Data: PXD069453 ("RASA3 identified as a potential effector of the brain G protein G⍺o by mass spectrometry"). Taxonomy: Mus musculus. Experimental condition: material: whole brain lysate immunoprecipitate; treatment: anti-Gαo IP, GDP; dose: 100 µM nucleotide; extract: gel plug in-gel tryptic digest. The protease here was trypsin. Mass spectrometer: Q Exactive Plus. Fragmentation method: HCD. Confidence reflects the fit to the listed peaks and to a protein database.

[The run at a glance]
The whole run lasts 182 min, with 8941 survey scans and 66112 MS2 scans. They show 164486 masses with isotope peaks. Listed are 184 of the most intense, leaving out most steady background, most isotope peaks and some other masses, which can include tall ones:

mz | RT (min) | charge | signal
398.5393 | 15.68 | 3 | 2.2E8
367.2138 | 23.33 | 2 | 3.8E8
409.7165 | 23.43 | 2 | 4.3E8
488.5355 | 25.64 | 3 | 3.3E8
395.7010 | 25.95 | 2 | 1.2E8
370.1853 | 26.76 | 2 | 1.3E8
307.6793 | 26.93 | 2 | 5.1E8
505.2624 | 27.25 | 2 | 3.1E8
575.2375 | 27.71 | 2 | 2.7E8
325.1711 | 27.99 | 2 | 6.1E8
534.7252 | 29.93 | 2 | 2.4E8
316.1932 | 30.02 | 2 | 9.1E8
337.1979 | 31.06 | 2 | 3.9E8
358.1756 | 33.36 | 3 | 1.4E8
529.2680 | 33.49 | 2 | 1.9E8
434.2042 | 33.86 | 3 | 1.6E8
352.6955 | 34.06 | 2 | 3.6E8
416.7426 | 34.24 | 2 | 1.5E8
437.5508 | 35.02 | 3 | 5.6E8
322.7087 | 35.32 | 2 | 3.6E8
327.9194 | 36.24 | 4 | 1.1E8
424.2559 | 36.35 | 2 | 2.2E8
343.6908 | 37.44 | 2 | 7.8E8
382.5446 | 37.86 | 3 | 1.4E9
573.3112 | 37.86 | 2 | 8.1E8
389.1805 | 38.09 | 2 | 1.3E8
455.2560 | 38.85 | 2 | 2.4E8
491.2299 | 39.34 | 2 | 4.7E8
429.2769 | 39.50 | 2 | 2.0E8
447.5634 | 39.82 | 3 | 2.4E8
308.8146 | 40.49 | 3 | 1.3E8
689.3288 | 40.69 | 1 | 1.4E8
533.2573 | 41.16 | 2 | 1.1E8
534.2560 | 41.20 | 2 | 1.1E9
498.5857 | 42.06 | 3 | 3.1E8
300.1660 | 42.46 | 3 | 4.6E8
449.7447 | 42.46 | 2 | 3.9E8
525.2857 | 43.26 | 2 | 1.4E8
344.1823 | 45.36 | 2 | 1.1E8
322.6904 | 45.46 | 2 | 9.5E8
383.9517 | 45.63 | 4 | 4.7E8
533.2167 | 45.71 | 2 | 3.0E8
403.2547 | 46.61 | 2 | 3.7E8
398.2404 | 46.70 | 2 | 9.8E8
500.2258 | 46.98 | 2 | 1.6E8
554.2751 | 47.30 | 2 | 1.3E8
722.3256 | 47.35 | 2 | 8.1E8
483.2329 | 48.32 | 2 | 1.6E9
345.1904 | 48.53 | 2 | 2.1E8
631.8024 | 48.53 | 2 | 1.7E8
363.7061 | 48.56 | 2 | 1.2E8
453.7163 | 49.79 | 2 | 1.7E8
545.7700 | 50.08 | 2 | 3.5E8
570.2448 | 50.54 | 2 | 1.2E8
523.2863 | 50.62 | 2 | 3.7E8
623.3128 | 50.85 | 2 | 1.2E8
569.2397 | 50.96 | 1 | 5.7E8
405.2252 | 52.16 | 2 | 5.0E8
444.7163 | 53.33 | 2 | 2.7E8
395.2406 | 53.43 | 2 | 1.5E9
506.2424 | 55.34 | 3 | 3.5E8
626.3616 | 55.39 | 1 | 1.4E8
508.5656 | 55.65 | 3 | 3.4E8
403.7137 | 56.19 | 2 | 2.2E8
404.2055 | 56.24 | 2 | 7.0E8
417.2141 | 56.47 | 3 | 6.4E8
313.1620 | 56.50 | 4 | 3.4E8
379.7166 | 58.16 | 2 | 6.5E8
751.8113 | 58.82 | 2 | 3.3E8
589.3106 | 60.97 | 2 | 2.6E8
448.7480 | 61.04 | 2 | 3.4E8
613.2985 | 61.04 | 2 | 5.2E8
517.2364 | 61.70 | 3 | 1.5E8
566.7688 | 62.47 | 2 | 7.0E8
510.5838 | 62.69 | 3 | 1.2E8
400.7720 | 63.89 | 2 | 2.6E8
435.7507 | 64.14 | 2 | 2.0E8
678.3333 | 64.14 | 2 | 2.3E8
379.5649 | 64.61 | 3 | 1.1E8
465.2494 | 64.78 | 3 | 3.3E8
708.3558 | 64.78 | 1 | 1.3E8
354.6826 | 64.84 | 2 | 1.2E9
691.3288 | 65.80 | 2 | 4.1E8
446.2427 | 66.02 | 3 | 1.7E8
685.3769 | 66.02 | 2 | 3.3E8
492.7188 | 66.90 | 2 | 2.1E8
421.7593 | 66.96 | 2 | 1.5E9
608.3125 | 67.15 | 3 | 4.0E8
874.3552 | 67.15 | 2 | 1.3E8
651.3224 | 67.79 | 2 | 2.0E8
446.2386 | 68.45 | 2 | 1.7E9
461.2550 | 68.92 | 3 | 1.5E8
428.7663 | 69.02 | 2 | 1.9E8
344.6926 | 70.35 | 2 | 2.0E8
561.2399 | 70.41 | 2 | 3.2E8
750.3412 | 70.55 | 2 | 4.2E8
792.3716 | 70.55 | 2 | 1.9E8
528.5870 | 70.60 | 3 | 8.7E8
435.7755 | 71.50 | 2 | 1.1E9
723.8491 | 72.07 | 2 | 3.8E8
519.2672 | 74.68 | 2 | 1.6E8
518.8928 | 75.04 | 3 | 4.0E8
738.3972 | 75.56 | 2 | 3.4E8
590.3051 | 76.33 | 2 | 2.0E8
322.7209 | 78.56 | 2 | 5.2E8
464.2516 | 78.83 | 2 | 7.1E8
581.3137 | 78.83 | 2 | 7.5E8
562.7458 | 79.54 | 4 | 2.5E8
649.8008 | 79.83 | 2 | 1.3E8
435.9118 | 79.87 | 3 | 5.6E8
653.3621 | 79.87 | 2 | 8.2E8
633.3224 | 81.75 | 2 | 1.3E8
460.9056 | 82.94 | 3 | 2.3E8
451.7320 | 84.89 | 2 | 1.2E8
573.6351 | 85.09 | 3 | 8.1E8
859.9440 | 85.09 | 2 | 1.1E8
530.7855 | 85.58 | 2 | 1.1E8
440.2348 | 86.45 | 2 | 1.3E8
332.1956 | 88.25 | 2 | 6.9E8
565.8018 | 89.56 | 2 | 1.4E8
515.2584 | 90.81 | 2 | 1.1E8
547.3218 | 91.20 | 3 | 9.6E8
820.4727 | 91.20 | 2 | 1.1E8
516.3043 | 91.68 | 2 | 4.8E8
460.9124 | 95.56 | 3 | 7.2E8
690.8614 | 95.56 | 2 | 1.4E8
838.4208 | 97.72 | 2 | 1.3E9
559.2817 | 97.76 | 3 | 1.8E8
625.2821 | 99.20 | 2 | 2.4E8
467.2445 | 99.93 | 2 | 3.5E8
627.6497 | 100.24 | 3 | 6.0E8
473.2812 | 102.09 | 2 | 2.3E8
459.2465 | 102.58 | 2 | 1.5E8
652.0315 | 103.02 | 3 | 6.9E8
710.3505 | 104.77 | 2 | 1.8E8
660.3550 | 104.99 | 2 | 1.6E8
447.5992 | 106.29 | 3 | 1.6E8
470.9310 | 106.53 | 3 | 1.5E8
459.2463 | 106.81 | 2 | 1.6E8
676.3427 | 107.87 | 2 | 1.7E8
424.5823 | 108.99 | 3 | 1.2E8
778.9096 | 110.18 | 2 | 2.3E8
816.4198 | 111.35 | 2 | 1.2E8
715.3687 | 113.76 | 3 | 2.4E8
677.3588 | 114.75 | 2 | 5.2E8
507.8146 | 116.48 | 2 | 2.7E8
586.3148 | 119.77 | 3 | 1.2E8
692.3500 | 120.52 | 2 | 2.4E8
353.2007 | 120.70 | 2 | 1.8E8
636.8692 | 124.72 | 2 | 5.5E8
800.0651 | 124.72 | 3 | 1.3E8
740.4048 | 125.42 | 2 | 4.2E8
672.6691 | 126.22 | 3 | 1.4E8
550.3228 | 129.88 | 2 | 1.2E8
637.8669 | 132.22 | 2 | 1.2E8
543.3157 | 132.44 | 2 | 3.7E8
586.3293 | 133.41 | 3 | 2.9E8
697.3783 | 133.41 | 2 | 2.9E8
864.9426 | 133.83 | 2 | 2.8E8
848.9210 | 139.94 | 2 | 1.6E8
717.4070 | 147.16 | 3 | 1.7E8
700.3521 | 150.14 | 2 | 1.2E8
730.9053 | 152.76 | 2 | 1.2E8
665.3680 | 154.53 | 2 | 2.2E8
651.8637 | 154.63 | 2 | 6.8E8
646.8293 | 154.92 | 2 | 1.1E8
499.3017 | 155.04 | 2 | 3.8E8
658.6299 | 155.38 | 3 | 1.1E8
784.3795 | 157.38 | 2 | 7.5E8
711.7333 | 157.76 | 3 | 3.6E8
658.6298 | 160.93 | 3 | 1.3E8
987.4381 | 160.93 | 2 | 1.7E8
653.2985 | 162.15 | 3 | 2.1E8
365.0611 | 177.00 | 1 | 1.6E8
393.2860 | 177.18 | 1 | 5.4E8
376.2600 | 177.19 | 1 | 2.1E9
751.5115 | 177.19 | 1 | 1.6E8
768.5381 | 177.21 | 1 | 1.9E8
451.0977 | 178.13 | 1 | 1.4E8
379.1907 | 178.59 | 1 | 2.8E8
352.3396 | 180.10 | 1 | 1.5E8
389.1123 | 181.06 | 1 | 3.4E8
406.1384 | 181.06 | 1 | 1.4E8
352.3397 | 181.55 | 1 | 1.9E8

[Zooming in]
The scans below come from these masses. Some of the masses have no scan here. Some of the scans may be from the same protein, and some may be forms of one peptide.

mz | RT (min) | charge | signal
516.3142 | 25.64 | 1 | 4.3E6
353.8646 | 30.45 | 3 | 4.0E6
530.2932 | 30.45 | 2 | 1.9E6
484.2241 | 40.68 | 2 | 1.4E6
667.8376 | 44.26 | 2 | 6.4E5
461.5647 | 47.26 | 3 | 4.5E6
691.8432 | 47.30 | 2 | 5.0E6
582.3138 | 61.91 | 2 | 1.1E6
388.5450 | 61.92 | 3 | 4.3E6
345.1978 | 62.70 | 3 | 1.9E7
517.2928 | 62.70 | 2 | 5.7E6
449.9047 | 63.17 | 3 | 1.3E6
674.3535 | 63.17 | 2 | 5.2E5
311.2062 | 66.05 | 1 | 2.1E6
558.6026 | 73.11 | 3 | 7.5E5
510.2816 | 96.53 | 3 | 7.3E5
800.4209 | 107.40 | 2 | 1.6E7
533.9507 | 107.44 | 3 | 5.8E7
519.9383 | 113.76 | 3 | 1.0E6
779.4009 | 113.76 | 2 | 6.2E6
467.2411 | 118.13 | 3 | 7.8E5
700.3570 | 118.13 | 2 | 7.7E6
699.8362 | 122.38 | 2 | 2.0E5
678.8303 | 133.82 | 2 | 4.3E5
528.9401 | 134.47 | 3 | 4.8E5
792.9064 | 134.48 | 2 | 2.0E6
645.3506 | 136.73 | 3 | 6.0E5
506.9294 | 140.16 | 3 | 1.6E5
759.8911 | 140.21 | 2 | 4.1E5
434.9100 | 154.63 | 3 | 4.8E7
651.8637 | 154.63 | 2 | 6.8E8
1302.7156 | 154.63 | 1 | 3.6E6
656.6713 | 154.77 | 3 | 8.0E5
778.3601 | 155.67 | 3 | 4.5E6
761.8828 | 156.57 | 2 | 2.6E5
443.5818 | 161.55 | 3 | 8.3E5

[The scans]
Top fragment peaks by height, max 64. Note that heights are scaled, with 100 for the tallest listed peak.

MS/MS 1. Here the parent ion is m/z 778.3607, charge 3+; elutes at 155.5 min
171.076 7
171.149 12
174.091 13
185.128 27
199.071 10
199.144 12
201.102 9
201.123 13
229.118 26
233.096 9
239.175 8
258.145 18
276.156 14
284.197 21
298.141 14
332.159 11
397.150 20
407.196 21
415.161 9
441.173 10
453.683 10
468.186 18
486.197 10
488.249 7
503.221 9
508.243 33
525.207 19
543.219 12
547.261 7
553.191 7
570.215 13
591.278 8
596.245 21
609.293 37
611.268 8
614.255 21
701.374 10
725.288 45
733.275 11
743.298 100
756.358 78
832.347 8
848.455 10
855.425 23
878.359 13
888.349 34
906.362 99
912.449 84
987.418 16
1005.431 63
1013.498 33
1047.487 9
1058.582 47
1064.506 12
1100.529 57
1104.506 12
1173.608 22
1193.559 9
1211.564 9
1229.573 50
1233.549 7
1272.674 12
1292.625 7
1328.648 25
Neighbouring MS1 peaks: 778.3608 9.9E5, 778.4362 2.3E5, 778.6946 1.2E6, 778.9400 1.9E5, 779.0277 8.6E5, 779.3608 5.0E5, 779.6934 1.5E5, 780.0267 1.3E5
Ions assigned: {"y2+": 276.156, "y3+": 407.196, "y4+": 508.243, "y5+": 609.293, "y6+": 756.358, "y7+": 855.425, "y8+": 912.449, "y9+": 1013.498, "y10+": 1100.529, "y11+": 1229.573, "y12+": 1328.648, "b3+": 415.161, "b4+": 486.197, "b5+": 543.219, "b6+": 614.255, "b7+": 743.298, "b8+": 906.362, "b9+": 1005.431, "b10+": 1104.506, "b11+": 1233.549, "y2-H2O+": 258.145, "y5-H2O+": 591.278, "y11-H2O+": 1211.564, "b3-H2O+": 397.150, "b4-H2O+": 468.186, "b5-H2O+": 525.207, "b6-H2O+": 596.245, "b7-H2O+": 725.288, "b8-H2O+": 888.349, "b9-H2O+": 987.418, "a1+": 201.102, "int(VV-CO)": 171.149, "int(VV)": 199.144, "int(VE-CO)": 201.123, "int(VE)": 229.118, "int(TM)": 233.096}
Suggested sequence: (+42.01)-WGEAGAEYVVESTGVFTTMEK [moderate, 75%]
From: Glyceraldehyde-3-phosphate dehydrogenase (Gapdh, P16858), if the peptide is right

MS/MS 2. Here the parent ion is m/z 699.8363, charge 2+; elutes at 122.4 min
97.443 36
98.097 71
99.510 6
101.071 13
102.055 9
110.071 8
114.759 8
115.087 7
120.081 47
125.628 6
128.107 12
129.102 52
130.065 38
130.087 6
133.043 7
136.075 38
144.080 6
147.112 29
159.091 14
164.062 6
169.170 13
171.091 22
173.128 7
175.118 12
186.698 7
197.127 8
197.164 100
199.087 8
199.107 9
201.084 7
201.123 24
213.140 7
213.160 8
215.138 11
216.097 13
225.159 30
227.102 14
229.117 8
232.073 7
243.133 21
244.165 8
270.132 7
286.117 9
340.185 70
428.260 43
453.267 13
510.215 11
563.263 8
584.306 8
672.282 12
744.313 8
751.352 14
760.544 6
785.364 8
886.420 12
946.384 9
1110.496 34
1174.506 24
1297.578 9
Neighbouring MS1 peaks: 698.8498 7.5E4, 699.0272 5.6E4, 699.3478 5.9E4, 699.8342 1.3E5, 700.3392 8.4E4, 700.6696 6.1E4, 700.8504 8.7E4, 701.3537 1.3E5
Ions assigned: {"y6+": 744.313, "y8+": 946.384, "y10+": 1174.506, "b2+": 225.159, "b3+": 340.185, "b4+": 453.267, "b5+": 584.306, "y7-CH4SO+": 751.352, "a1+": 98.097, "a2+": 197.164, "imm E": 102.055, "imm Y": 136.075}
Suggested sequence: (+26.02)-VVDLMAYM(+15.99)ASKE [very weak, 35%]
From: Glyceraldehyde-3-phosphate dehydrogenase (Gapdh, P16858), if the peptide is right

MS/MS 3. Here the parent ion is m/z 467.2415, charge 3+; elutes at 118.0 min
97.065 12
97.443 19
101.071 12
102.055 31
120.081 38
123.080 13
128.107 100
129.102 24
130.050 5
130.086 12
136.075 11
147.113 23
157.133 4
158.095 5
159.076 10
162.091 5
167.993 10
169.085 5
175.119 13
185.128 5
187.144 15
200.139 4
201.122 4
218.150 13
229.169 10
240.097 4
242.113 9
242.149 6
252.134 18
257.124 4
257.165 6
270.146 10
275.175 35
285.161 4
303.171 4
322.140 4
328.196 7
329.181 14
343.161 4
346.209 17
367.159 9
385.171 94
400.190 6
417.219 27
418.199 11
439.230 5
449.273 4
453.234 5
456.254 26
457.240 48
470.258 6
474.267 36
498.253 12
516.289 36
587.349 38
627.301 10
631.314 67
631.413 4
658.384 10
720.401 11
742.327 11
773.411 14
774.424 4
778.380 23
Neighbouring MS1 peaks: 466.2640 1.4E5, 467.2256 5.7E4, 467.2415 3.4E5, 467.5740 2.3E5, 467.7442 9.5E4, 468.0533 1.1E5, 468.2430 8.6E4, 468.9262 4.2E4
Ions assigned: {"y1+": 147.113, "y2+": 218.150, "y3+": 346.209, "y4+": 474.267, "y5+": 587.349, "y6+": 658.384, "y7+": 773.411, "b2+": 270.146, "b3+": 385.171, "b4+": 498.253, "b5+": 627.301, "b6+": 742.327, "y1-H2O+": 129.102, "y1-NH3+": 130.086, "y2-H2O+": 200.139, "y2-NH3+": 201.122, "y3-H2O+": 328.196, "y3-NH3+": 329.181, "y4-H2O+": 456.254, "y4-NH3+": 457.240, "b2-H2O+": 252.134, "b3-H2O+": 367.159, "a1+": 128.107, "a2+": 242.149, "a4+": 470.258, "int(AL-CO)": 157.133, "int(AL)": 185.128, "int(QQ)": 257.124, "int(NDL)": 343.161, "imm Q": 101.071, "imm E": 102.055}
Suggested sequence: (+42.01)-LNDLEDALQQAK [strong, 85%]
From: Keratin, type II cytoskeletal 1 (KRT1, P04264, Homo sapiens) (or a close relative), a common contaminant

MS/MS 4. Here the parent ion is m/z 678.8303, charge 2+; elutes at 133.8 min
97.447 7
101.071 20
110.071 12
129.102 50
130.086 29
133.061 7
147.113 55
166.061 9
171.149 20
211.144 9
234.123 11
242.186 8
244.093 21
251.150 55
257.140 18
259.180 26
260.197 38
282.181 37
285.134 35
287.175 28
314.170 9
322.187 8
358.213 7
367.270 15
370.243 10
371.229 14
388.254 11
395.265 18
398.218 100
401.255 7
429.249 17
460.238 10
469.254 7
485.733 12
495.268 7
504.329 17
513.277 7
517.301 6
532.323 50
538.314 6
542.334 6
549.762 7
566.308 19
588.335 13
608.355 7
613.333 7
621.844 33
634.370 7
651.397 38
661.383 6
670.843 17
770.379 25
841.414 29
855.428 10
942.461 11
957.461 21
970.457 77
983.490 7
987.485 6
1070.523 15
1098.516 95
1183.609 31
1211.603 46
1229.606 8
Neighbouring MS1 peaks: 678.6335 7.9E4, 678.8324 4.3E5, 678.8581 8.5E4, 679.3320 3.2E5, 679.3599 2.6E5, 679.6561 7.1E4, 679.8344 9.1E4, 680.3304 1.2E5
Ions assigned: {"b3+": 314.170, "a2+": 171.149}
Suggested sequence: VVDLMAYMASKE [weak, 45%] or YNQRM(+15.99)MEQLK [very weak, 20%]
From: Glyceraldehyde-3-phosphate dehydrogenase (Gapdh, P16858), if the peptide is right

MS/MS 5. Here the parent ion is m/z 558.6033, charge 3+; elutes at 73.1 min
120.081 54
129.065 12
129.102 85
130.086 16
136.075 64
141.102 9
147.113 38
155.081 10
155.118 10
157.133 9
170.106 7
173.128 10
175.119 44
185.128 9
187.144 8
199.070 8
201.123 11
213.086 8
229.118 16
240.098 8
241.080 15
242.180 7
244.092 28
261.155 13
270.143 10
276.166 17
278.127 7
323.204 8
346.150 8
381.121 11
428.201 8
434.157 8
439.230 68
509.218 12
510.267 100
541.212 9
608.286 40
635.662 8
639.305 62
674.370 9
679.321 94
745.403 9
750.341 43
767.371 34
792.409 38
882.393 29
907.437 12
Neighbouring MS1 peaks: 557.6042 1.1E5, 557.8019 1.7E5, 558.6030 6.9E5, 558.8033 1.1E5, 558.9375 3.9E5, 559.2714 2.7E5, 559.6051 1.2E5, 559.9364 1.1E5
Ions assigned: {"y1+": 175.119, "y2+": 276.166, "y3+": 439.230, "y4+": 510.267, "y5+": 639.305, "y6+": 767.371, "y7+": 882.393, "b3+": 346.150, "b4+": 509.218, "b5+": 608.286, "b6+": 679.321, "b7+": 792.409, "b8+": 907.437, "b13++": 750.341, "int(AL-CO)": 157.133, "int(AL)": 185.128, "int(LD-CO)": 201.123, "int(LD)": 229.118, "int(DQ)": 244.092, "int(GC(+57.02)Y)": 381.121, "imm Y": 136.075}
Suggested sequence: KGC(+57.02)YVALDQEAYTR [very strong, 99%]
From: Long-chain fatty acid transport protein 4 (Slc27a4, Q91VE0)

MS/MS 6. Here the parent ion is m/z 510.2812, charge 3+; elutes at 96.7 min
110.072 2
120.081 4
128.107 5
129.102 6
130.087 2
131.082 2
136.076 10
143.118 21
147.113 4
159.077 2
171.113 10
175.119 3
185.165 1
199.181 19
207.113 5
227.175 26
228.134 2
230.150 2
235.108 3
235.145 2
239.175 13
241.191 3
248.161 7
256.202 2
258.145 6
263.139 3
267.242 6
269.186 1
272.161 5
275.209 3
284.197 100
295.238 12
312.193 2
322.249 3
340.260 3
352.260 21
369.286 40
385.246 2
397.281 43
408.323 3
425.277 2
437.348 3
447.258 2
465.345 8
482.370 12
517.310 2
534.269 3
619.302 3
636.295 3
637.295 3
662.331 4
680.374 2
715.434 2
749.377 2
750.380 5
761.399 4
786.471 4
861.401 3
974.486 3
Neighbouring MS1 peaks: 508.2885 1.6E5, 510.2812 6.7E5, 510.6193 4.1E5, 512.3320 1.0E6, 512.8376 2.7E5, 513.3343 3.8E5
Ions assigned: {"y1+": 147.113, "y2+": 275.209, "y4+": 447.258, "y6+": 619.302, "y8+": 861.401, "y9+": 974.486, "b2+": 171.113, "b3+": 258.145, "y1-H2O+": 129.102, "y1-NH3+": 130.087, "a2+": 143.118, "a3+": 230.150}
Suggested sequence: GISALLLNQGN(+0.98)GDKK [moderate, 80%]
From: Sodium/calcium exchanger 2 (Slc8a2, Q8K596), if the peptide is right

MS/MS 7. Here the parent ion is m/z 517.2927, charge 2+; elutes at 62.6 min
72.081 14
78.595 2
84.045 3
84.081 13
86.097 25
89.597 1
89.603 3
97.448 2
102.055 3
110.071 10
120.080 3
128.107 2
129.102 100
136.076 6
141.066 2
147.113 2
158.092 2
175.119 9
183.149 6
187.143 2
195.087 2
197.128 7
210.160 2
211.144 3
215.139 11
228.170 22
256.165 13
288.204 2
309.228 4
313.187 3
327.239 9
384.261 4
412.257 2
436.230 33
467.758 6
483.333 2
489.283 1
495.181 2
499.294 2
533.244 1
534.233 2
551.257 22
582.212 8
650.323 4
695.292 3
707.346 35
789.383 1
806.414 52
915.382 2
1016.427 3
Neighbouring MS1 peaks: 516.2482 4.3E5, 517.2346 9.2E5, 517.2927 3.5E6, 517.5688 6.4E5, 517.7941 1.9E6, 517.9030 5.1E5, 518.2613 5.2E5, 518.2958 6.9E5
Ions assigned: {"y1+": 175.119, "y4+": 436.230, "y5+": 551.257, "y6+": 650.323, "y7+": 707.346, "y8+": 806.414, "y9++": 467.758, "b2+": 228.170, "b3+": 327.239, "b4+": 384.261, "b5+": 483.333, "y1-NH3+": 158.092, "y5-NH3+": 534.233, "y8-NH3+": 789.383, "b2-H2O+": 210.160, "b2-NH3+": 211.144, "b3-H2O+": 309.228, "int(VGV)": 256.165, "imm V": 72.081, "imm K-NH3": 84.081, "imm F": 120.080}
Suggested sequence: VKVGVN(+0.98)GFGR [very strong, 99%]
From: Glyceraldehyde-3-phosphate dehydrogenase (Gapdh, P16858)

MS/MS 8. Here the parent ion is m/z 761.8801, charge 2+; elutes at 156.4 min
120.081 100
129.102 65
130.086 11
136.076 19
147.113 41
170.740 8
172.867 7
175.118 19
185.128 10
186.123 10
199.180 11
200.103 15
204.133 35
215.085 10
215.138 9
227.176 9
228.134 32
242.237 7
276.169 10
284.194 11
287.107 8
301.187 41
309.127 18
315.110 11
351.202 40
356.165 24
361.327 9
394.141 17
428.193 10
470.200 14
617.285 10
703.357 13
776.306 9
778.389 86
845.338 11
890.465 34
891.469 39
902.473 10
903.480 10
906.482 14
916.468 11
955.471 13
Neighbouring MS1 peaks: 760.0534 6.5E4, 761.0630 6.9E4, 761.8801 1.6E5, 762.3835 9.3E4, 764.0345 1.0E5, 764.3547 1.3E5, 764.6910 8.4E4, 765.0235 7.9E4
Ions assigned: {"y1+": 147.113, "y2+": 204.133, "y3+": 351.202, "y7+": 778.389, "y8+": 906.482, "b3+": 356.165, "b4+": 470.200, "y1-H2O+": 129.102, "y1-NH3+": 130.086, "y2-H2O+": 186.123, "a2+": 215.085, "int(LN)": 228.134, "int(FK)": 276.169, "int(PC(+57.02)G)": 315.110, "int(PC(+57.02)GL)": 428.193, "imm F": 120.081}
Suggested sequence: C(+39.99)VLNFKPC(+57.02)GLFGK [moderate, 70%]
From: Oxysterol-binding protein-related protein 1 (Osbpl1a, Q91XL9), if the peptide is right

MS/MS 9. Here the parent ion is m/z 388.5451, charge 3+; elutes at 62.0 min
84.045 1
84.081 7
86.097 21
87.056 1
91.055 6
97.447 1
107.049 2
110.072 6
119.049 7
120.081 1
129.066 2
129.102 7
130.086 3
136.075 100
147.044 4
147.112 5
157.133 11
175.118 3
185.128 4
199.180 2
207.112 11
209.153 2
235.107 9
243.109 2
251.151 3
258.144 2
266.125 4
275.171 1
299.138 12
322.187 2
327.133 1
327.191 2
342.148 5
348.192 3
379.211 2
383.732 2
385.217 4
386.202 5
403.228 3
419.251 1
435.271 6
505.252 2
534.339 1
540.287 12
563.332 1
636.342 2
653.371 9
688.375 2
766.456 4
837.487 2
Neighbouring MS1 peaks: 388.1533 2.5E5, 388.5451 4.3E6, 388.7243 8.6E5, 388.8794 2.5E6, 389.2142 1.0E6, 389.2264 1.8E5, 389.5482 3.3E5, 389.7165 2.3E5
Ions assigned: {"y1+": 147.112, "y2+": 275.171, "y3+": 403.228, "y4+": 540.287, "y5+": 653.371, "y5++": 327.191, "y6+": 766.456, "y6++": 383.732, "y7+": 837.487, "y7++": 419.251, "b2+": 327.133, "y1-H2O+": 129.102, "y1-NH3+": 130.086, "y2-NH3+": 258.144, "y3-H2O+": 385.217, "y3-NH3+": 386.202, "y5-NH3+": 636.342, "a2+": 299.138, "int(AL-CO)": 157.133, "int(AL)": 185.128, "int(YA-CO)": 207.112, "int(YA)": 235.107, "int(LH)": 251.151, "int(HQ)": 266.125, "int(YAL)": 348.192, "int(ALLH)": 435.271, "imm Q-NH3": 84.045, "imm K-NH3": 84.081, "imm L/I": 86.097, "imm H": 110.072, "imm Y": 136.075}
Suggested sequence: YYALLHQQK [very strong, 99%]
From: Sodium/calcium exchanger 2 (Slc8a2, Q8K596)

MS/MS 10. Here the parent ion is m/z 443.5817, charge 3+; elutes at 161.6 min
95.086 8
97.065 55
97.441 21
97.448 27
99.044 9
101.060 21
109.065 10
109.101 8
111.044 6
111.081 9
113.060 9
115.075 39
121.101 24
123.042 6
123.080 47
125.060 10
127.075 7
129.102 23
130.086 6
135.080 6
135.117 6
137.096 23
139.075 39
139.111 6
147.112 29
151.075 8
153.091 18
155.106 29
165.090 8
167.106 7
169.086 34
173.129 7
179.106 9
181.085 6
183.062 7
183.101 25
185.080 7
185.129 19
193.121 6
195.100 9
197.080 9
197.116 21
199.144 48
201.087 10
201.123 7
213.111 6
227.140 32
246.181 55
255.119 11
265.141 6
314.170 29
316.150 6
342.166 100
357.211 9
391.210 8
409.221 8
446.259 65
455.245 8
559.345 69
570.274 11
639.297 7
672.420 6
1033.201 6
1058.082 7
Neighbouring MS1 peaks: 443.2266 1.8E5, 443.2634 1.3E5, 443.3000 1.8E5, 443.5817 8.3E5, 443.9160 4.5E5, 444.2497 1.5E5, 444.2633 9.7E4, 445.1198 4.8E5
Ions assigned: {"y1+": 147.112, "y2+": 246.181, "y4+": 446.259, "y5+": 559.345, "y6+": 672.420, "b2+": 227.140, "b3+": 342.166, "b4+": 455.245, "b5+": 570.274, "y1-H2O+": 129.102, "y1-NH3+": 130.086, "y3-H2O+": 357.211, "b6-H2O+": 639.297, "a2+": 199.144, "a3+": 314.170, "int(LDS)": 316.150}
Suggested sequence: (+26.02)-SLDLDSIIAEVK [moderate, 80%]
From: Keratin, type II cytoskeletal 1 (KRT1, P04264, Homo sapiens) (or a close relative), a common contaminant, if the peptide is right

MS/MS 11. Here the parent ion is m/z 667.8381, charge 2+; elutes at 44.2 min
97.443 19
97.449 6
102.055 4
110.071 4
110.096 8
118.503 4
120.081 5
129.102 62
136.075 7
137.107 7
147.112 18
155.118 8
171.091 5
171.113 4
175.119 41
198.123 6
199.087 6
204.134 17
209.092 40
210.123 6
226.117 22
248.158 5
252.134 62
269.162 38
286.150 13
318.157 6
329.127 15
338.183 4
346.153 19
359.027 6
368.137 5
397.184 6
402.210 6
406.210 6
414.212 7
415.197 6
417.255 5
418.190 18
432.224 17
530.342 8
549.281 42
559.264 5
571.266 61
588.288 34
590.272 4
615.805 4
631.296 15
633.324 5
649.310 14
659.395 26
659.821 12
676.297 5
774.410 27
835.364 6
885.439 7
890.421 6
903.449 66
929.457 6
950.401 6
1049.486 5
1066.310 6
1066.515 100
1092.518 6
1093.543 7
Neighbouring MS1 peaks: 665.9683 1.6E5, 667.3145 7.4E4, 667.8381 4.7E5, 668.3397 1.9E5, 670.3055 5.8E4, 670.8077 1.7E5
Ions assigned: {"y1+": 175.119, "y3+": 417.255, "y4+": 530.342, "y5+": 659.395, "y6+": 774.410, "y7+": 903.449, "y8+": 1066.515, "b2+": 269.162, "b3+": 432.224, "b5+": 676.297, "y7-H2O+": 885.439, "y8-NH3+": 1049.486, "b2-NH3+": 252.134, "b3-H2O+": 414.212, "b3-NH3+": 415.197, "imm E": 102.055, "imm Y": 136.075}
Suggested sequence: (+26.02)-NKYEDEINKR [moderate, 80%]
From: Keratin, type II cytoskeletal 1 (KRT1, P04264, Homo sapiens) (or a close relative), a common contaminant, if the peptide is right

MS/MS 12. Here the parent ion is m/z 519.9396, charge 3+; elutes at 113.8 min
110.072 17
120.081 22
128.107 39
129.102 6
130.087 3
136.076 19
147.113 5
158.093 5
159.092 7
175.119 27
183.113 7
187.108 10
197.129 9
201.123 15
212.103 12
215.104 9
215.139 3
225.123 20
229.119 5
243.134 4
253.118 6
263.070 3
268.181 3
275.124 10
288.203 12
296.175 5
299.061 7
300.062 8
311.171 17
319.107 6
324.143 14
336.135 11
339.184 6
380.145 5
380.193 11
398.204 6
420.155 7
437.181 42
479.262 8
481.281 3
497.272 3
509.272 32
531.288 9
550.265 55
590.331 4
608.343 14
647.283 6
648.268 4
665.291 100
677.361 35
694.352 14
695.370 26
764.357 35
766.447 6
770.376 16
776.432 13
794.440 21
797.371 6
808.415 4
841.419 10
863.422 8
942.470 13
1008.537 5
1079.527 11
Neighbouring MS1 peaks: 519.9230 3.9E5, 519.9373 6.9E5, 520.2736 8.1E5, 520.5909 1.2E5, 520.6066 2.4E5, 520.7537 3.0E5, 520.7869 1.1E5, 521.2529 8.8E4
Ions assigned: {"y2+": 336.135, "y3+": 437.181, "y4+": 550.265, "y5+": 665.291, "y6+": 764.357, "y7+": 863.422, "b2+": 197.129, "b5+": 509.272, "b6+": 608.343, "b7+": 695.370, "b8+": 794.440, "b10+": 1008.537, "y1-H2O+": 158.093, "y2-NH3+": 319.107, "y3-NH3+": 420.155, "y5-H2O+": 647.283, "y5-NH3+": 648.268, "y5-H2O++": 324.143, "b6-H2O+": 590.331, "b7-H2O+": 677.361, "b8-H2O+": 776.432, "a8+": 766.447, "int(VS)": 187.108, "int(DL-CO)": 201.123, "int(PN)": 212.103, "int(VD)": 215.104, "int(LT)": 215.139, "int(DL)": 229.119, "int(PNV)": 311.171, "int(PNVS)": 398.204, "int(PNVSV)": 497.272}
Suggested sequence: VPTPNVSVVDLTC(+57.02)R(+0.98) [strong, 90%]
From: Glyceraldehyde-3-phosphate dehydrogenase (Gapdh, P16858) (or a close relative)

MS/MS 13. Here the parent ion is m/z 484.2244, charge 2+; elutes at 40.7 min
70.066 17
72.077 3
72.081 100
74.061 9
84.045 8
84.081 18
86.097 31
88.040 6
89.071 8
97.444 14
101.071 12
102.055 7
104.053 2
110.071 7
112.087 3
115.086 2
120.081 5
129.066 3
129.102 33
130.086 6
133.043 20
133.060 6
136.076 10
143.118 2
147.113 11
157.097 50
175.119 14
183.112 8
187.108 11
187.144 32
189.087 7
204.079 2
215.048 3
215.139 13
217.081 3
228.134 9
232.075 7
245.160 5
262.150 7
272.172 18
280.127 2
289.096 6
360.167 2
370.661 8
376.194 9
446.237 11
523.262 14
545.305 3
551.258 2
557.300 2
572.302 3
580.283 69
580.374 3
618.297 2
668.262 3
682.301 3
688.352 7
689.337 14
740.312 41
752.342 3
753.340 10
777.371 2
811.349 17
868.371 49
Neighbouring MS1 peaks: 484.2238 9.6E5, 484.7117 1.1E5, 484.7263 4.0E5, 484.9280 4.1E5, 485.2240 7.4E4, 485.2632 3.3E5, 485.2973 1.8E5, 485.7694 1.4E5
Ions assigned: {"y1+": 175.119, "y2+": 262.150, "y3+": 376.194, "y4+": 523.262, "y5+": 580.283, "y6+": 740.312, "y6++": 370.661, "y7+": 811.349, "y8+": 868.371, "b2+": 157.097, "b3+": 228.134, "a2+": 129.102, "int(GA-CO)": 101.071, "int(GA)": 129.066, "int(AC(+57.02)-CO)": 204.079, "int(AC(+57.02))": 232.075, "int(GAC(+57.02))": 289.096, "imm V": 72.081, "imm R-NH3": 112.087, "imm F": 120.081, "imm C(cam)": 133.043}
Suggested sequence: VGAC(+57.02)GFNSR [very strong, 99%]
From: Long-chain fatty acid transport protein 4 (Slc27a4, Q91VE0)

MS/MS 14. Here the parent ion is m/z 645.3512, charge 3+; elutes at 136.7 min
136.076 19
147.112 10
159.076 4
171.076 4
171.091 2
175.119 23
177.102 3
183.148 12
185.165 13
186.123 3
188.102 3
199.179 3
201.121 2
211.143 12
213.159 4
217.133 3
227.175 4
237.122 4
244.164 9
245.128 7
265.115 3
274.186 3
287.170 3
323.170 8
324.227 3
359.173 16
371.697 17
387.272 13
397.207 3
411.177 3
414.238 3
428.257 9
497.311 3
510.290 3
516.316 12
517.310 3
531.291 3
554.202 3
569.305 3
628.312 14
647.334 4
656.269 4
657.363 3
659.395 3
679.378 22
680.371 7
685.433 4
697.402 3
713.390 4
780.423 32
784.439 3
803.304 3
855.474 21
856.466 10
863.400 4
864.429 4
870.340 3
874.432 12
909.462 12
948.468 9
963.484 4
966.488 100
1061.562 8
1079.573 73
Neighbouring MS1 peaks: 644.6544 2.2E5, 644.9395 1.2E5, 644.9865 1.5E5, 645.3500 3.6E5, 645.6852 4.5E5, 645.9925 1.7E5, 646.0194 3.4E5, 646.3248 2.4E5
Ions assigned: {"y1+": 175.119, "y2+": 274.186, "y3+": 387.272, "y4+": 516.316, "y5+": 679.378, "y6+": 780.423, "y7+": 909.462, "y8+": 966.488, "y9+": 1079.573, "b2+": 159.076, "b3+": 287.170, "b5+": 531.291, "b6++": 323.170, "b7++": 371.697, "b8+": 855.474, "y8-H2O+": 948.468, "y9-H2O+": 1061.562, "b6-NH3+": 628.312, "b11-NH3++": 569.305, "int(PL-CO)": 183.148, "int(LV-CO)": 185.165, "int(GK)": 186.123, "int(LL-CO)": 199.179, "int(PL)": 211.143, "int(LV)": 213.159, "int(PF-CO)": 217.133, "int(LL)": 227.175, "int(PF)": 245.128, "int(PLL)": 324.227, "int(PFN)": 359.173, "int(PLLGE)": 510.290, "imm Y": 136.076}
Suggested sequence: TGKPFNPLLGETYELVR [very strong, 99%]
From: Oxysterol-binding protein-related protein 1 (Osbpl1a, Q91XL9)

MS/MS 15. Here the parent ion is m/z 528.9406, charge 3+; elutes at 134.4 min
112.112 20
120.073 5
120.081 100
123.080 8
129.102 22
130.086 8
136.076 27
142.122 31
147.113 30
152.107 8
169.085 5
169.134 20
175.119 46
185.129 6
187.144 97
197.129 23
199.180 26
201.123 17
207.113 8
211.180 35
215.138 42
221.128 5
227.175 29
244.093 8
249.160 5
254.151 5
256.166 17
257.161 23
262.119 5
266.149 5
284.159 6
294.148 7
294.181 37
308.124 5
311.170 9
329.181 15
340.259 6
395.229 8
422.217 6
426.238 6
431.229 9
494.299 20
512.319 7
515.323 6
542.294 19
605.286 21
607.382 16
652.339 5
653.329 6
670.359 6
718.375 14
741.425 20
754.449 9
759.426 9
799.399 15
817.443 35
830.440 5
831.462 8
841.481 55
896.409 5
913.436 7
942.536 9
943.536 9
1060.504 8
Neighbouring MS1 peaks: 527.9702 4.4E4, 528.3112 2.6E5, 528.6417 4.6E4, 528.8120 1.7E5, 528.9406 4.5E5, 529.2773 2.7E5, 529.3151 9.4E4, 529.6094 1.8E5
Ions assigned: {"y1+": 147.113, "y2+": 294.181, "y3+": 395.229, "y4+": 542.294, "y5+": 670.359, "y6+": 799.399, "y7+": 913.436, "y8+": 1060.504, "b2+": 215.138, "b3+": 329.181, "b4+": 426.238, "y1-H2O+": 129.102, "y1-NH3+": 130.086, "y5-H2O+": 652.339, "y5-NH3+": 653.329, "y7-NH3+": 896.409, "b2-H2O+": 197.129, "b3-H2O+": 311.170, "a2+": 187.144, "int(NE)": 244.093, "int(FN)": 262.119, "imm F": 120.081}
Suggested sequence: TLNPVFNEQFTFK [very strong, 99%]
From: Synaptotagmin-1 (Syt1, P46096)

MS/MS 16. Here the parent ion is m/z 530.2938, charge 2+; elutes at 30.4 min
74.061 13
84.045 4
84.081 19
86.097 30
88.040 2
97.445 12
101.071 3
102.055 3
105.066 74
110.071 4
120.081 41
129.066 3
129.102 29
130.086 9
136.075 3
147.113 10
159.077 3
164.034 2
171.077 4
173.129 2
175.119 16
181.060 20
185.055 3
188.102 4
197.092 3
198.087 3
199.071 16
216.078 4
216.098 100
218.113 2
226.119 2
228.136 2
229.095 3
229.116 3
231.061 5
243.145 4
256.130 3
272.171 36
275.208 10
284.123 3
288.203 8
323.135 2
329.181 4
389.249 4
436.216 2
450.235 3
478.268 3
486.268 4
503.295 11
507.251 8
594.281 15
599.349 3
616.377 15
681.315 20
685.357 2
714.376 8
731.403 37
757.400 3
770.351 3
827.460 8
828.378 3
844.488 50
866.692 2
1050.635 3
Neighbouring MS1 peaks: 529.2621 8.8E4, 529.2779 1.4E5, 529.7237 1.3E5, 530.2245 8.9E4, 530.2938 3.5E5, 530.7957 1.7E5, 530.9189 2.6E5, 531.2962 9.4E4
Ions assigned: {"y1+": 147.113, "y2+": 275.208, "y3+": 389.249, "y4+": 503.295, "y5+": 616.377, "y6+": 731.403, "y7+": 844.488, "b2+": 216.098, "b3+": 329.181, "y1-H2O+": 129.102, "y1-NH3+": 130.086, "y4-NH3+": 486.268, "y5-NH3+": 599.349, "y6-NH3+": 714.376, "y7-NH3+": 827.460, "y8-NH3++": 478.268, "b2-H2O+": 198.087, "b2-NH3+": 199.071, "a2+": 188.102, "int(IN)": 228.136, "int(NN)": 229.095, "int(LD)": 229.116, "int(NK)": 243.145, "imm Q-NH3": 84.045, "imm K-NH3": 84.081, "imm L/I": 86.097, "imm D": 88.040, "imm Q": 101.071}
Suggested sequence: SQLDINNKK [very strong, 99%]
From: Dynamin-1-like protein (Dnm1l, Q8K1M6)

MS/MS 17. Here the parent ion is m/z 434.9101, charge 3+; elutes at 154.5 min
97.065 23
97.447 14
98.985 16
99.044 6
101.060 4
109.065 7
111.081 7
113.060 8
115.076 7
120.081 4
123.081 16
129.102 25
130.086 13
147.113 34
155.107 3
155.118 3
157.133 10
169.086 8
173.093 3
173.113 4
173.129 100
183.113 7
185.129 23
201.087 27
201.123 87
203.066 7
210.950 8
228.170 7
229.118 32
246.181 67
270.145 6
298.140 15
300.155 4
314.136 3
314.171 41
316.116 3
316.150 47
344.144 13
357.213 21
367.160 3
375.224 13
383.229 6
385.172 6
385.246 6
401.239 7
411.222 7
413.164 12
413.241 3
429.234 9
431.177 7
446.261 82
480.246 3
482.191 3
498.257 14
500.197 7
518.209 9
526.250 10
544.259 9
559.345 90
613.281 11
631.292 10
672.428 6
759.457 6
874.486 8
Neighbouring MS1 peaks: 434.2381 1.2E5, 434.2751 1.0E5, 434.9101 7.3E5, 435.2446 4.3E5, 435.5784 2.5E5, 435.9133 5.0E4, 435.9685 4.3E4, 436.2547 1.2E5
Ions assigned: {"y1+": 147.113, "y2+": 246.181, "y3+": 375.224, "y4+": 446.261, "y5+": 559.345, "y6+": 672.428, "y7+": 759.457, "y8+": 874.486, "b2+": 201.123, "b3+": 316.150, "b4+": 429.234, "b5+": 544.259, "b6+": 631.292, "y1-H2O+": 129.102, "y1-NH3+": 130.086, "y2-H2O+": 228.170, "y3-H2O+": 357.213, "b2-H2O+": 183.113, "b3-H2O+": 298.140, "b4-H2O+": 411.222, "b5-H2O+": 526.250, "b6-H2O+": 613.281, "a2+": 173.129, "a4+": 401.239, "int(IA-CO)": 157.133, "int(AE-CO)": 173.093, "int(IA)": 185.129, "int(AE)": 201.087, "int(DS)": 203.066, "int(LD)": 229.118, "int(AEV)": 300.155, "int(IAE)": 314.171, "int(DLD)": 344.144, "int(SIIA)": 385.246, "int(IAEV)": 413.241, "int(DLDS)": 431.177}
Suggested sequence: SLDLDSIIAEVK [very strong, 99%]
From: Keratin, type II cytoskeletal 1 (KRT1, P04264, Homo sapiens) (or a close relative), a common contaminant

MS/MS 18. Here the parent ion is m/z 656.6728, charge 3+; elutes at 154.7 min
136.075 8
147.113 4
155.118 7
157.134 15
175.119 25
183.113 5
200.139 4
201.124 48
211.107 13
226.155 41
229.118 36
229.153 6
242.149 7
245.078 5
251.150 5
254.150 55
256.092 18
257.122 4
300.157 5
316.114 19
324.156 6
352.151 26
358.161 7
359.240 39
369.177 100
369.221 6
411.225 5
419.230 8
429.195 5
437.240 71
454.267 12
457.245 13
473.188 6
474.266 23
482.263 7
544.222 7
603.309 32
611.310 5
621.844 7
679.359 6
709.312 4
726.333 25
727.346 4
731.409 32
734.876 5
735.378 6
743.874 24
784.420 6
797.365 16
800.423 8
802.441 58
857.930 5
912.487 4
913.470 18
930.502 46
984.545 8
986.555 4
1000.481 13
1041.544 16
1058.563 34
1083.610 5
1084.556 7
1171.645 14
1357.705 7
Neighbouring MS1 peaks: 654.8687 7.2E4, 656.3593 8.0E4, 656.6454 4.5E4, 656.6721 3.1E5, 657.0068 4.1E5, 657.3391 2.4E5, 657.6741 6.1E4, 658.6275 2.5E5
Ions assigned: {"y1+": 175.119, "y3+": 359.240, "y4+": 474.266, "y5+": 603.309, "y6+": 731.409, "y7+": 802.441, "y8+": 930.502, "y9+": 1058.563, "y10+": 1171.645, "y11++": 621.844, "y12+": 1357.705, "y12++": 679.359, "y13++": 743.874, "y14++": 800.423, "y15++": 857.930, "b2+": 254.150, "b3+": 369.177, "b4+": 482.263, "b5+": 611.310, "b6+": 726.333, "b7+": 797.365, "y4-NH3+": 457.245, "y8-H2O+": 912.487, "y8-NH3+": 913.470, "y9-NH3+": 1041.544, "y13-H2O++": 734.876, "b3-NH3+": 352.151, "b6-NH3+": 709.312, "a2+": 226.155, "a4+": 454.267, "int(AK)": 200.139, "int(DL-CO)": 201.124, "int(DL)": 229.118, "int(LQ)": 242.149, "int(ED)": 245.078, "int(DAL)": 300.157, "int(EDA)": 316.114, "int(DLE)": 358.161, "int(LEDA)": 429.195, "int(DLED)": 473.188, "y13-H2O++ M+1": 735.378}
Suggested sequence: (+26.02)-LNDLEDALQQAKEDLAR [strong, 85%]
From: Keratin, type II cytoskeletal 1 (KRT1, P04264, Homo sapiens) (or a close relative), a common contaminant

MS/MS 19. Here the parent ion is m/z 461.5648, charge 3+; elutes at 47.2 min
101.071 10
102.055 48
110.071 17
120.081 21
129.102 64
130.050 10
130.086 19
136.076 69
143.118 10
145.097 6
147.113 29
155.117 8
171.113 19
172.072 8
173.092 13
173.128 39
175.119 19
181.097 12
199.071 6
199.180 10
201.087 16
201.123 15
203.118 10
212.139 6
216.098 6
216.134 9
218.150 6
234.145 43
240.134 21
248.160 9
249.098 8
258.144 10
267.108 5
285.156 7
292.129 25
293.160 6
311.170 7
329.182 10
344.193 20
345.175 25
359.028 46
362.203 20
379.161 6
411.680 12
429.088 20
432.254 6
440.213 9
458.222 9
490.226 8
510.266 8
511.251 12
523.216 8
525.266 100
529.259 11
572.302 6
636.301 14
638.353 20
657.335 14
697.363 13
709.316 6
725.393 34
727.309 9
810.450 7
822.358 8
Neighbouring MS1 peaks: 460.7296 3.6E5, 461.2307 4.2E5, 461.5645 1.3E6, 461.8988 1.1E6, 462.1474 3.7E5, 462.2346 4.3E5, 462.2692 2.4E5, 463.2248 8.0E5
Ions assigned: {"y1+": 147.113, "y2+": 234.145, "y3+": 362.203, "y4+": 525.266, "y5+": 638.353, "b1+": 130.050, "b2+": 258.144, "b3+": 329.182, "b4+": 458.222, "b5+": 529.259, "b9++": 511.251, "y1-H2O+": 129.102, "y1-NH3+": 130.086, "y2-H2O+": 216.134, "y3-H2O+": 344.193, "y3-NH3+": 345.175, "y3-NH3++": 173.092, "b2-H2O+": 240.134, "b3-H2O+": 311.170, "b4-H2O+": 440.213, "a1+": 102.055, "int(SL-CO)": 173.128, "int(AE)": 201.087, "int(SL)": 201.123, "int(QS)": 216.098, "int(YQ)": 292.129, "int(YQS)": 379.161, "imm Q": 101.071, "imm Y": 136.076}
Suggested sequence: (+42.01)-SKAEAESLYQSK [strong, 90%]
From: Keratin, type II cytoskeletal 1 (KRT1, P04264, Homo sapiens) (or a close relative), a common contaminant

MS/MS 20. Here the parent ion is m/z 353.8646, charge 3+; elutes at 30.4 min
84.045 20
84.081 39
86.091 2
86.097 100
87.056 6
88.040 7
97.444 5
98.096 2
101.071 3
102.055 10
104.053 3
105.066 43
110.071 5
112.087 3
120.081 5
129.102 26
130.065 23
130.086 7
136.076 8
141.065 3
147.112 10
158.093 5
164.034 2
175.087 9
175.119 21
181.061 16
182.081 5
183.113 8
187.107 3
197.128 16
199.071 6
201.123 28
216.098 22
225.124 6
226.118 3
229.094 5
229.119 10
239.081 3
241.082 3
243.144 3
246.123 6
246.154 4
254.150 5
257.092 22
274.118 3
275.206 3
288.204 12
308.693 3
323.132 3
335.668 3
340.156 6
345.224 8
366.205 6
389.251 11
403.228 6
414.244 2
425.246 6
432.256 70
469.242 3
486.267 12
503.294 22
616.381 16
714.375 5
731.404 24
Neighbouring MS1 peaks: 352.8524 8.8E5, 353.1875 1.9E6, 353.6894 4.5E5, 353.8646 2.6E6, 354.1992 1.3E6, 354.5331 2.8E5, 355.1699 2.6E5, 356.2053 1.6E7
The same neutral mass as scan 16, at another charge and at about the same time. The peaks in common include that scan's b2+, y1+, y2+, y3+, y4+, y5+ and y6+.
Ions assigned: {"y1+": 147.112, "y2+": 275.206, "y3+": 389.251, "y4+": 503.294, "y5+": 616.381, "y5++": 308.693, "y6+": 731.404, "y6++": 366.205, "b2+": 216.098, "y1-H2O+": 129.102, "y1-NH3+": 130.086, "y4-NH3+": 486.267, "y6-NH3+": 714.375, "b2-NH3+": 199.071, "imm Q-NH3": 84.045, "imm K-NH3": 84.081, "imm L/I": 86.097, "imm N": 87.056, "imm D": 88.040, "imm Q": 101.071}
Suggested sequence: SQLDINNKK [very strong, 99%]
From: Dynamin-1-like protein (Dnm1l, Q8K1M6)

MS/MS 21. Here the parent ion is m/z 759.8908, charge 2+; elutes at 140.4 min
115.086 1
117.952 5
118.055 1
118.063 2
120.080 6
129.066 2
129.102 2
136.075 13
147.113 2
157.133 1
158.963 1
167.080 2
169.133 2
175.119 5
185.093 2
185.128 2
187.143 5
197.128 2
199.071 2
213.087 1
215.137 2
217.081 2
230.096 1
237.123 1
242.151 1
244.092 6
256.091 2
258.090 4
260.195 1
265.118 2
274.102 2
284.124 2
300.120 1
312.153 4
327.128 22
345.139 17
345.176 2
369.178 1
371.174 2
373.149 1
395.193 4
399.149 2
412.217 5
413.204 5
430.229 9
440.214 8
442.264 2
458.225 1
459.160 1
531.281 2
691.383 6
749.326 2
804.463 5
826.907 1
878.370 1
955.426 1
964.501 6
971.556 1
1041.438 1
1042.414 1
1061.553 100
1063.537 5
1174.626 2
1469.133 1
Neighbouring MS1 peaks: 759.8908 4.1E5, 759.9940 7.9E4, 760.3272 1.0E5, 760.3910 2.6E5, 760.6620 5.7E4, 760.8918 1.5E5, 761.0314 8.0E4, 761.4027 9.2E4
Ions assigned: {"y1+": 175.119, "y6+": 691.383, "y7+": 804.463, "y8+": 964.501, "y9+": 1061.553, "y9++": 531.281, "y10+": 1174.626, "b2+": 129.066, "b3+": 244.092, "b4+": 345.139, "b5+": 458.225, "b4-H2O+": 327.128, "b5-H2O+": 440.214, "a5+": 430.229, "int(TI-CO)": 187.143, "int(TI-H2O)": 197.128, "int(DT-H2O)": 199.071, "int(TI)": 215.137, "int(DT)": 217.081, "int(PC(+57.02)-CO)": 230.096, "int(AVA)": 242.151, "int(GDT-H2O)": 256.091, "int(PC(+57.02))": 258.090, "int(GDT)": 274.102, "int(IPC(+57.02))": 371.174, "imm F": 120.080}
Suggested sequence: AGDTIPC(+57.02)IFQAVAR [very strong, 99%]
From: Long-chain fatty acid transport protein 1 (Slc27a1, Q60714)

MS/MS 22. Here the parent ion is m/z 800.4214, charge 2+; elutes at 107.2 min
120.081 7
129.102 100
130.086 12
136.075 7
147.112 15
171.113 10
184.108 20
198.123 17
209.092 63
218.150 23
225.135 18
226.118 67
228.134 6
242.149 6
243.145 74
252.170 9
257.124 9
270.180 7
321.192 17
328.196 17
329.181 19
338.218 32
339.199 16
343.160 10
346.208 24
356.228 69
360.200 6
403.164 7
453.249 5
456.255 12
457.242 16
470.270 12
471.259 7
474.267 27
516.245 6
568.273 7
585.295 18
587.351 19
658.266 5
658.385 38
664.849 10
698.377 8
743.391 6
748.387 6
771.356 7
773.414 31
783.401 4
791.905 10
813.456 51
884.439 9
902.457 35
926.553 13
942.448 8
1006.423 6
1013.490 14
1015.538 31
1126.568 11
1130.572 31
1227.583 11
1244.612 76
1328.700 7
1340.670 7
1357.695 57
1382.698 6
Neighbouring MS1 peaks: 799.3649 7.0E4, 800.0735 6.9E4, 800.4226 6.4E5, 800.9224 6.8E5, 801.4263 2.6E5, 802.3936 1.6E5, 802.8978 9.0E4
Relative to scan 3, the neutral mass is about 200.13 Da heavier. Shared peaks include scan 3's y1+, y2+, y3+, y4+, y5+, y6+ and y7+. Shifted by that mass: scan 3's b2+ to 470.270 (b4+ here), b3+ to 585.295 (b5+ here), b4+ to 698.377 (b6+ here), b6+ to 942.448 (b8+ here).
Ions assigned: {"y1+": 147.112, "y2+": 218.150, "y3+": 346.208, "y4+": 474.267, "y5+": 587.351, "y6+": 658.385, "y7+": 773.414, "y8+": 902.457, "y9+": 1015.538, "y10+": 1130.572, "y11+": 1244.612, "y12+": 1357.695, "y13++": 743.391, "b2+": 243.145, "b3+": 356.228, "b4+": 470.270, "b5+": 585.295, "b6+": 698.377, "b8+": 942.448, "b9+": 1013.490, "b10+": 1126.568, "b12+": 1382.698, "y1-H2O+": 129.102, "y1-NH3+": 130.086, "y3-H2O+": 328.196, "y3-NH3+": 329.181, "y4-H2O+": 456.255, "y4-NH3+": 457.242, "y8-H2O+": 884.439, "y11-NH3+": 1227.583, "y12-NH3+": 1340.670, "b2-H2O+": 225.135, "b2-NH3+": 226.118, "b3-H2O+": 338.218, "b3-NH3+": 339.199, "b4-NH3+": 453.249, "b5-NH3+": 568.273, "precursor-NH3++": 791.905, "int(LN)": 228.134, "int(LQ)": 242.149, "int(QQ)": 257.124, "int(LND)": 343.160, "int(KLND)": 471.259}
Suggested sequence: NKLNDLEDALQQAK [very strong, 99%]
From: Keratin, type II cytoskeletal 1 (KRT1, P04264, Homo sapiens) (or a close relative), a common contaminant

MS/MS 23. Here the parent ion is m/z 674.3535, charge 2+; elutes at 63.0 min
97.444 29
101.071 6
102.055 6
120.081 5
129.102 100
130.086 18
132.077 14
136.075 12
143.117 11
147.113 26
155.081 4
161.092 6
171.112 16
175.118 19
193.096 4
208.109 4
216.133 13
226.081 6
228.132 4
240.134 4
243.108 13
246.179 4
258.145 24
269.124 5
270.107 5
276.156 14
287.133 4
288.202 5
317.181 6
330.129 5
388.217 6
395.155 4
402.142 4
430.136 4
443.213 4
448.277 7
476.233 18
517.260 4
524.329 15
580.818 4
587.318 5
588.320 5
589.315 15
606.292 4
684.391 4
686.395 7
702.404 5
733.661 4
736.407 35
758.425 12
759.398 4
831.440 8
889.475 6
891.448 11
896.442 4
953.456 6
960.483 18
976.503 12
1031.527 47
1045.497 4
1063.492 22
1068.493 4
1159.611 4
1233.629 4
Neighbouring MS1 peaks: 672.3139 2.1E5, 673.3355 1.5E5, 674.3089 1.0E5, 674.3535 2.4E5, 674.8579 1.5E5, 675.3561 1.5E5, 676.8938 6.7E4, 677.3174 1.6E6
Ions assigned: {"y1+": 147.113, "y2+": 276.156, "y4+": 476.233, "y5+": 589.315, "y6+": 702.404, "y7+": 831.440, "y8+": 960.483, "y9+": 1031.527, "y10+": 1159.611, "b3+": 317.181, "b4+": 388.217, "b5+": 517.260, "b7+": 759.398, "y1-H2O+": 129.102, "y1-NH3+": 130.086, "y2-H2O+": 258.145, "y6-H2O+": 684.391, "a2+": 161.092, "int(AEE)": 330.129, "int(AEEL)": 443.213, "imm E": 102.055}
Suggested sequence: TSKAEELLAEEK [very strong, 99%]
From: Dynamin-1-like protein (Dnm1l, Q8K1M6)

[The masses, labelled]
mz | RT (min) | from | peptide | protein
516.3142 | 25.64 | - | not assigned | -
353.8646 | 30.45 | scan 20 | SQLDINNKK | Dnm1l
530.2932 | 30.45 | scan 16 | SQLDINNKK | Dnm1l
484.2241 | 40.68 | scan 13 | VGAC(+57.02)GFNSR | Slc27a4
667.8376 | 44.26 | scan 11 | (+26.02)-NKYEDEINKR (uncertain) | KRT1 of Homo sapiens (or a close relative), a contaminant, if the peptide is right
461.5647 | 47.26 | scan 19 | (+42.01)-SKAEAESLYQSK | KRT1 of Homo sapiens (or a close relative), a contaminant
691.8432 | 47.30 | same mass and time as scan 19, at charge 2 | (+42.01)-SKAEAESLYQSK | KRT1 of Homo sapiens (or a close relative), a contaminant
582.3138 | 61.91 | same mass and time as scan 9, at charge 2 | YYALLHQQK | Slc8a2
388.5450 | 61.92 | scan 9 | YYALLHQQK | Slc8a2
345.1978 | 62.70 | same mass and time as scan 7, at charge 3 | VKVGVN(+0.98)GFGR | Gapdh
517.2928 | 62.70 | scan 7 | VKVGVN(+0.98)GFGR | Gapdh
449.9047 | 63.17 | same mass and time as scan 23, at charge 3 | TSKAEELLAEEK | Dnm1l
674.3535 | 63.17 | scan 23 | TSKAEELLAEEK | Dnm1l
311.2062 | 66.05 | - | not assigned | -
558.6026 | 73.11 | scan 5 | KGC(+57.02)YVALDQEAYTR | Slc27a4
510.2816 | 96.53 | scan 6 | GISALLLNQGN(+0.98)GDKK (uncertain) | Slc8a2, if the peptide is right
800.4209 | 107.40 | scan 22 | NKLNDLEDALQQAK | KRT1 of Homo sapiens (or a close relative), a contaminant
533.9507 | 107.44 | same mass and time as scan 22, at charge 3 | NKLNDLEDALQQAK | KRT1 of Homo sapiens (or a close relative), a contaminant
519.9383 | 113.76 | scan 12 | VPTPNVSVVDLTC(+57.02)R(+0.98) | Gapdh (or a close relative)
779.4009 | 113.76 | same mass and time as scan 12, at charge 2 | VPTPNVSVVDLTC(+57.02)R(+0.98) | Gapdh (or a close relative)
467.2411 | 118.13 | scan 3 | (+42.01)-LNDLEDALQQAK | KRT1 of Homo sapiens (or a close relative), a contaminant
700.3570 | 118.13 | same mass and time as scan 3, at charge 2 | (+42.01)-LNDLEDALQQAK | KRT1 of Homo sapiens (or a close relative), a contaminant
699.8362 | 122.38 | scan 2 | (+26.02)-VVDLMAYM(+15.99)ASKE (only a guess) | Gapdh, if the peptide is right
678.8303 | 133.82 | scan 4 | VVDLMAYMASKE (only a guess) | Gapdh, if the peptide is right
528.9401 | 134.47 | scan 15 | TLNPVFNEQFTFK | Syt1
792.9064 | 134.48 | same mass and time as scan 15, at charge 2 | TLNPVFNEQFTFK | Syt1
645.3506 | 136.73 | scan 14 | TGKPFNPLLGETYELVR | Osbpl1a
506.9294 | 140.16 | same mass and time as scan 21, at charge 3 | AGDTIPC(+57.02)IFQAVAR | Slc27a1
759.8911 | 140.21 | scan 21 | AGDTIPC(+57.02)IFQAVAR | Slc27a1
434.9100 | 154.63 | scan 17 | SLDLDSIIAEVK | KRT1 of Homo sapiens (or a close relative), a contaminant
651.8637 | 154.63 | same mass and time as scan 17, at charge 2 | SLDLDSIIAEVK | KRT1 of Homo sapiens (or a close relative), a contaminant
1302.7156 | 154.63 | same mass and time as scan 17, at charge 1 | SLDLDSIIAEVK | KRT1 of Homo sapiens (or a close relative), a contaminant
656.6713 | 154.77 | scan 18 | (+26.02)-LNDLEDALQQAKEDLAR | KRT1 of Homo sapiens (or a close relative), a contaminant
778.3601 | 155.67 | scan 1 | (+42.01)-WGEAGAEYVVESTGVFTTMEK (uncertain) | Gapdh, if the peptide is right
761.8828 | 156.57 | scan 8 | C(+39.99)VLNFKPC(+57.02)GLFGK (uncertain) | Osbpl1a, if the peptide is right
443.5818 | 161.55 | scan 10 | (+26.02)-SLDLDSIIAEVK (uncertain) | KRT1 of Homo sapiens (or a close relative), a contaminant, if the peptide is right

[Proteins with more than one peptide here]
- Scans 3, 17, 18, 19 and 22: 5 peptides of Keratin, type II cytoskeletal 1 (KRT1, P04264, Homo sapiens), a common contaminant. These scans cover residues 344-355, 365-376 and 442-460 of its 644 residues. 1 of the peptides could also come from a close relative. Scans 10 and 11 may belong here too.
- Scans 5 and 13: 2 peptides of Long-chain fatty acid transport protein 4 (Slc27a4, Q91VE0). These scans cover residues 400-408 and 622-635 of its 643 residues.
- Scans 7 and 12: 2 peptides of Glyceraldehyde-3-phosphate dehydrogenase (Gapdh, P16858). These scans cover residues 2-11 and 233-246 of its 333 residues. 1 of the peptides could also come from a close relative. Scans 1, 2 and 4 may belong here too.
- Scans 16, 20 and 23: 2 peptides of Dynamin-1-like protein (Dnm1l, Q8K1M6). These scans cover residues 248-256 and 595-606 of its 736 residues.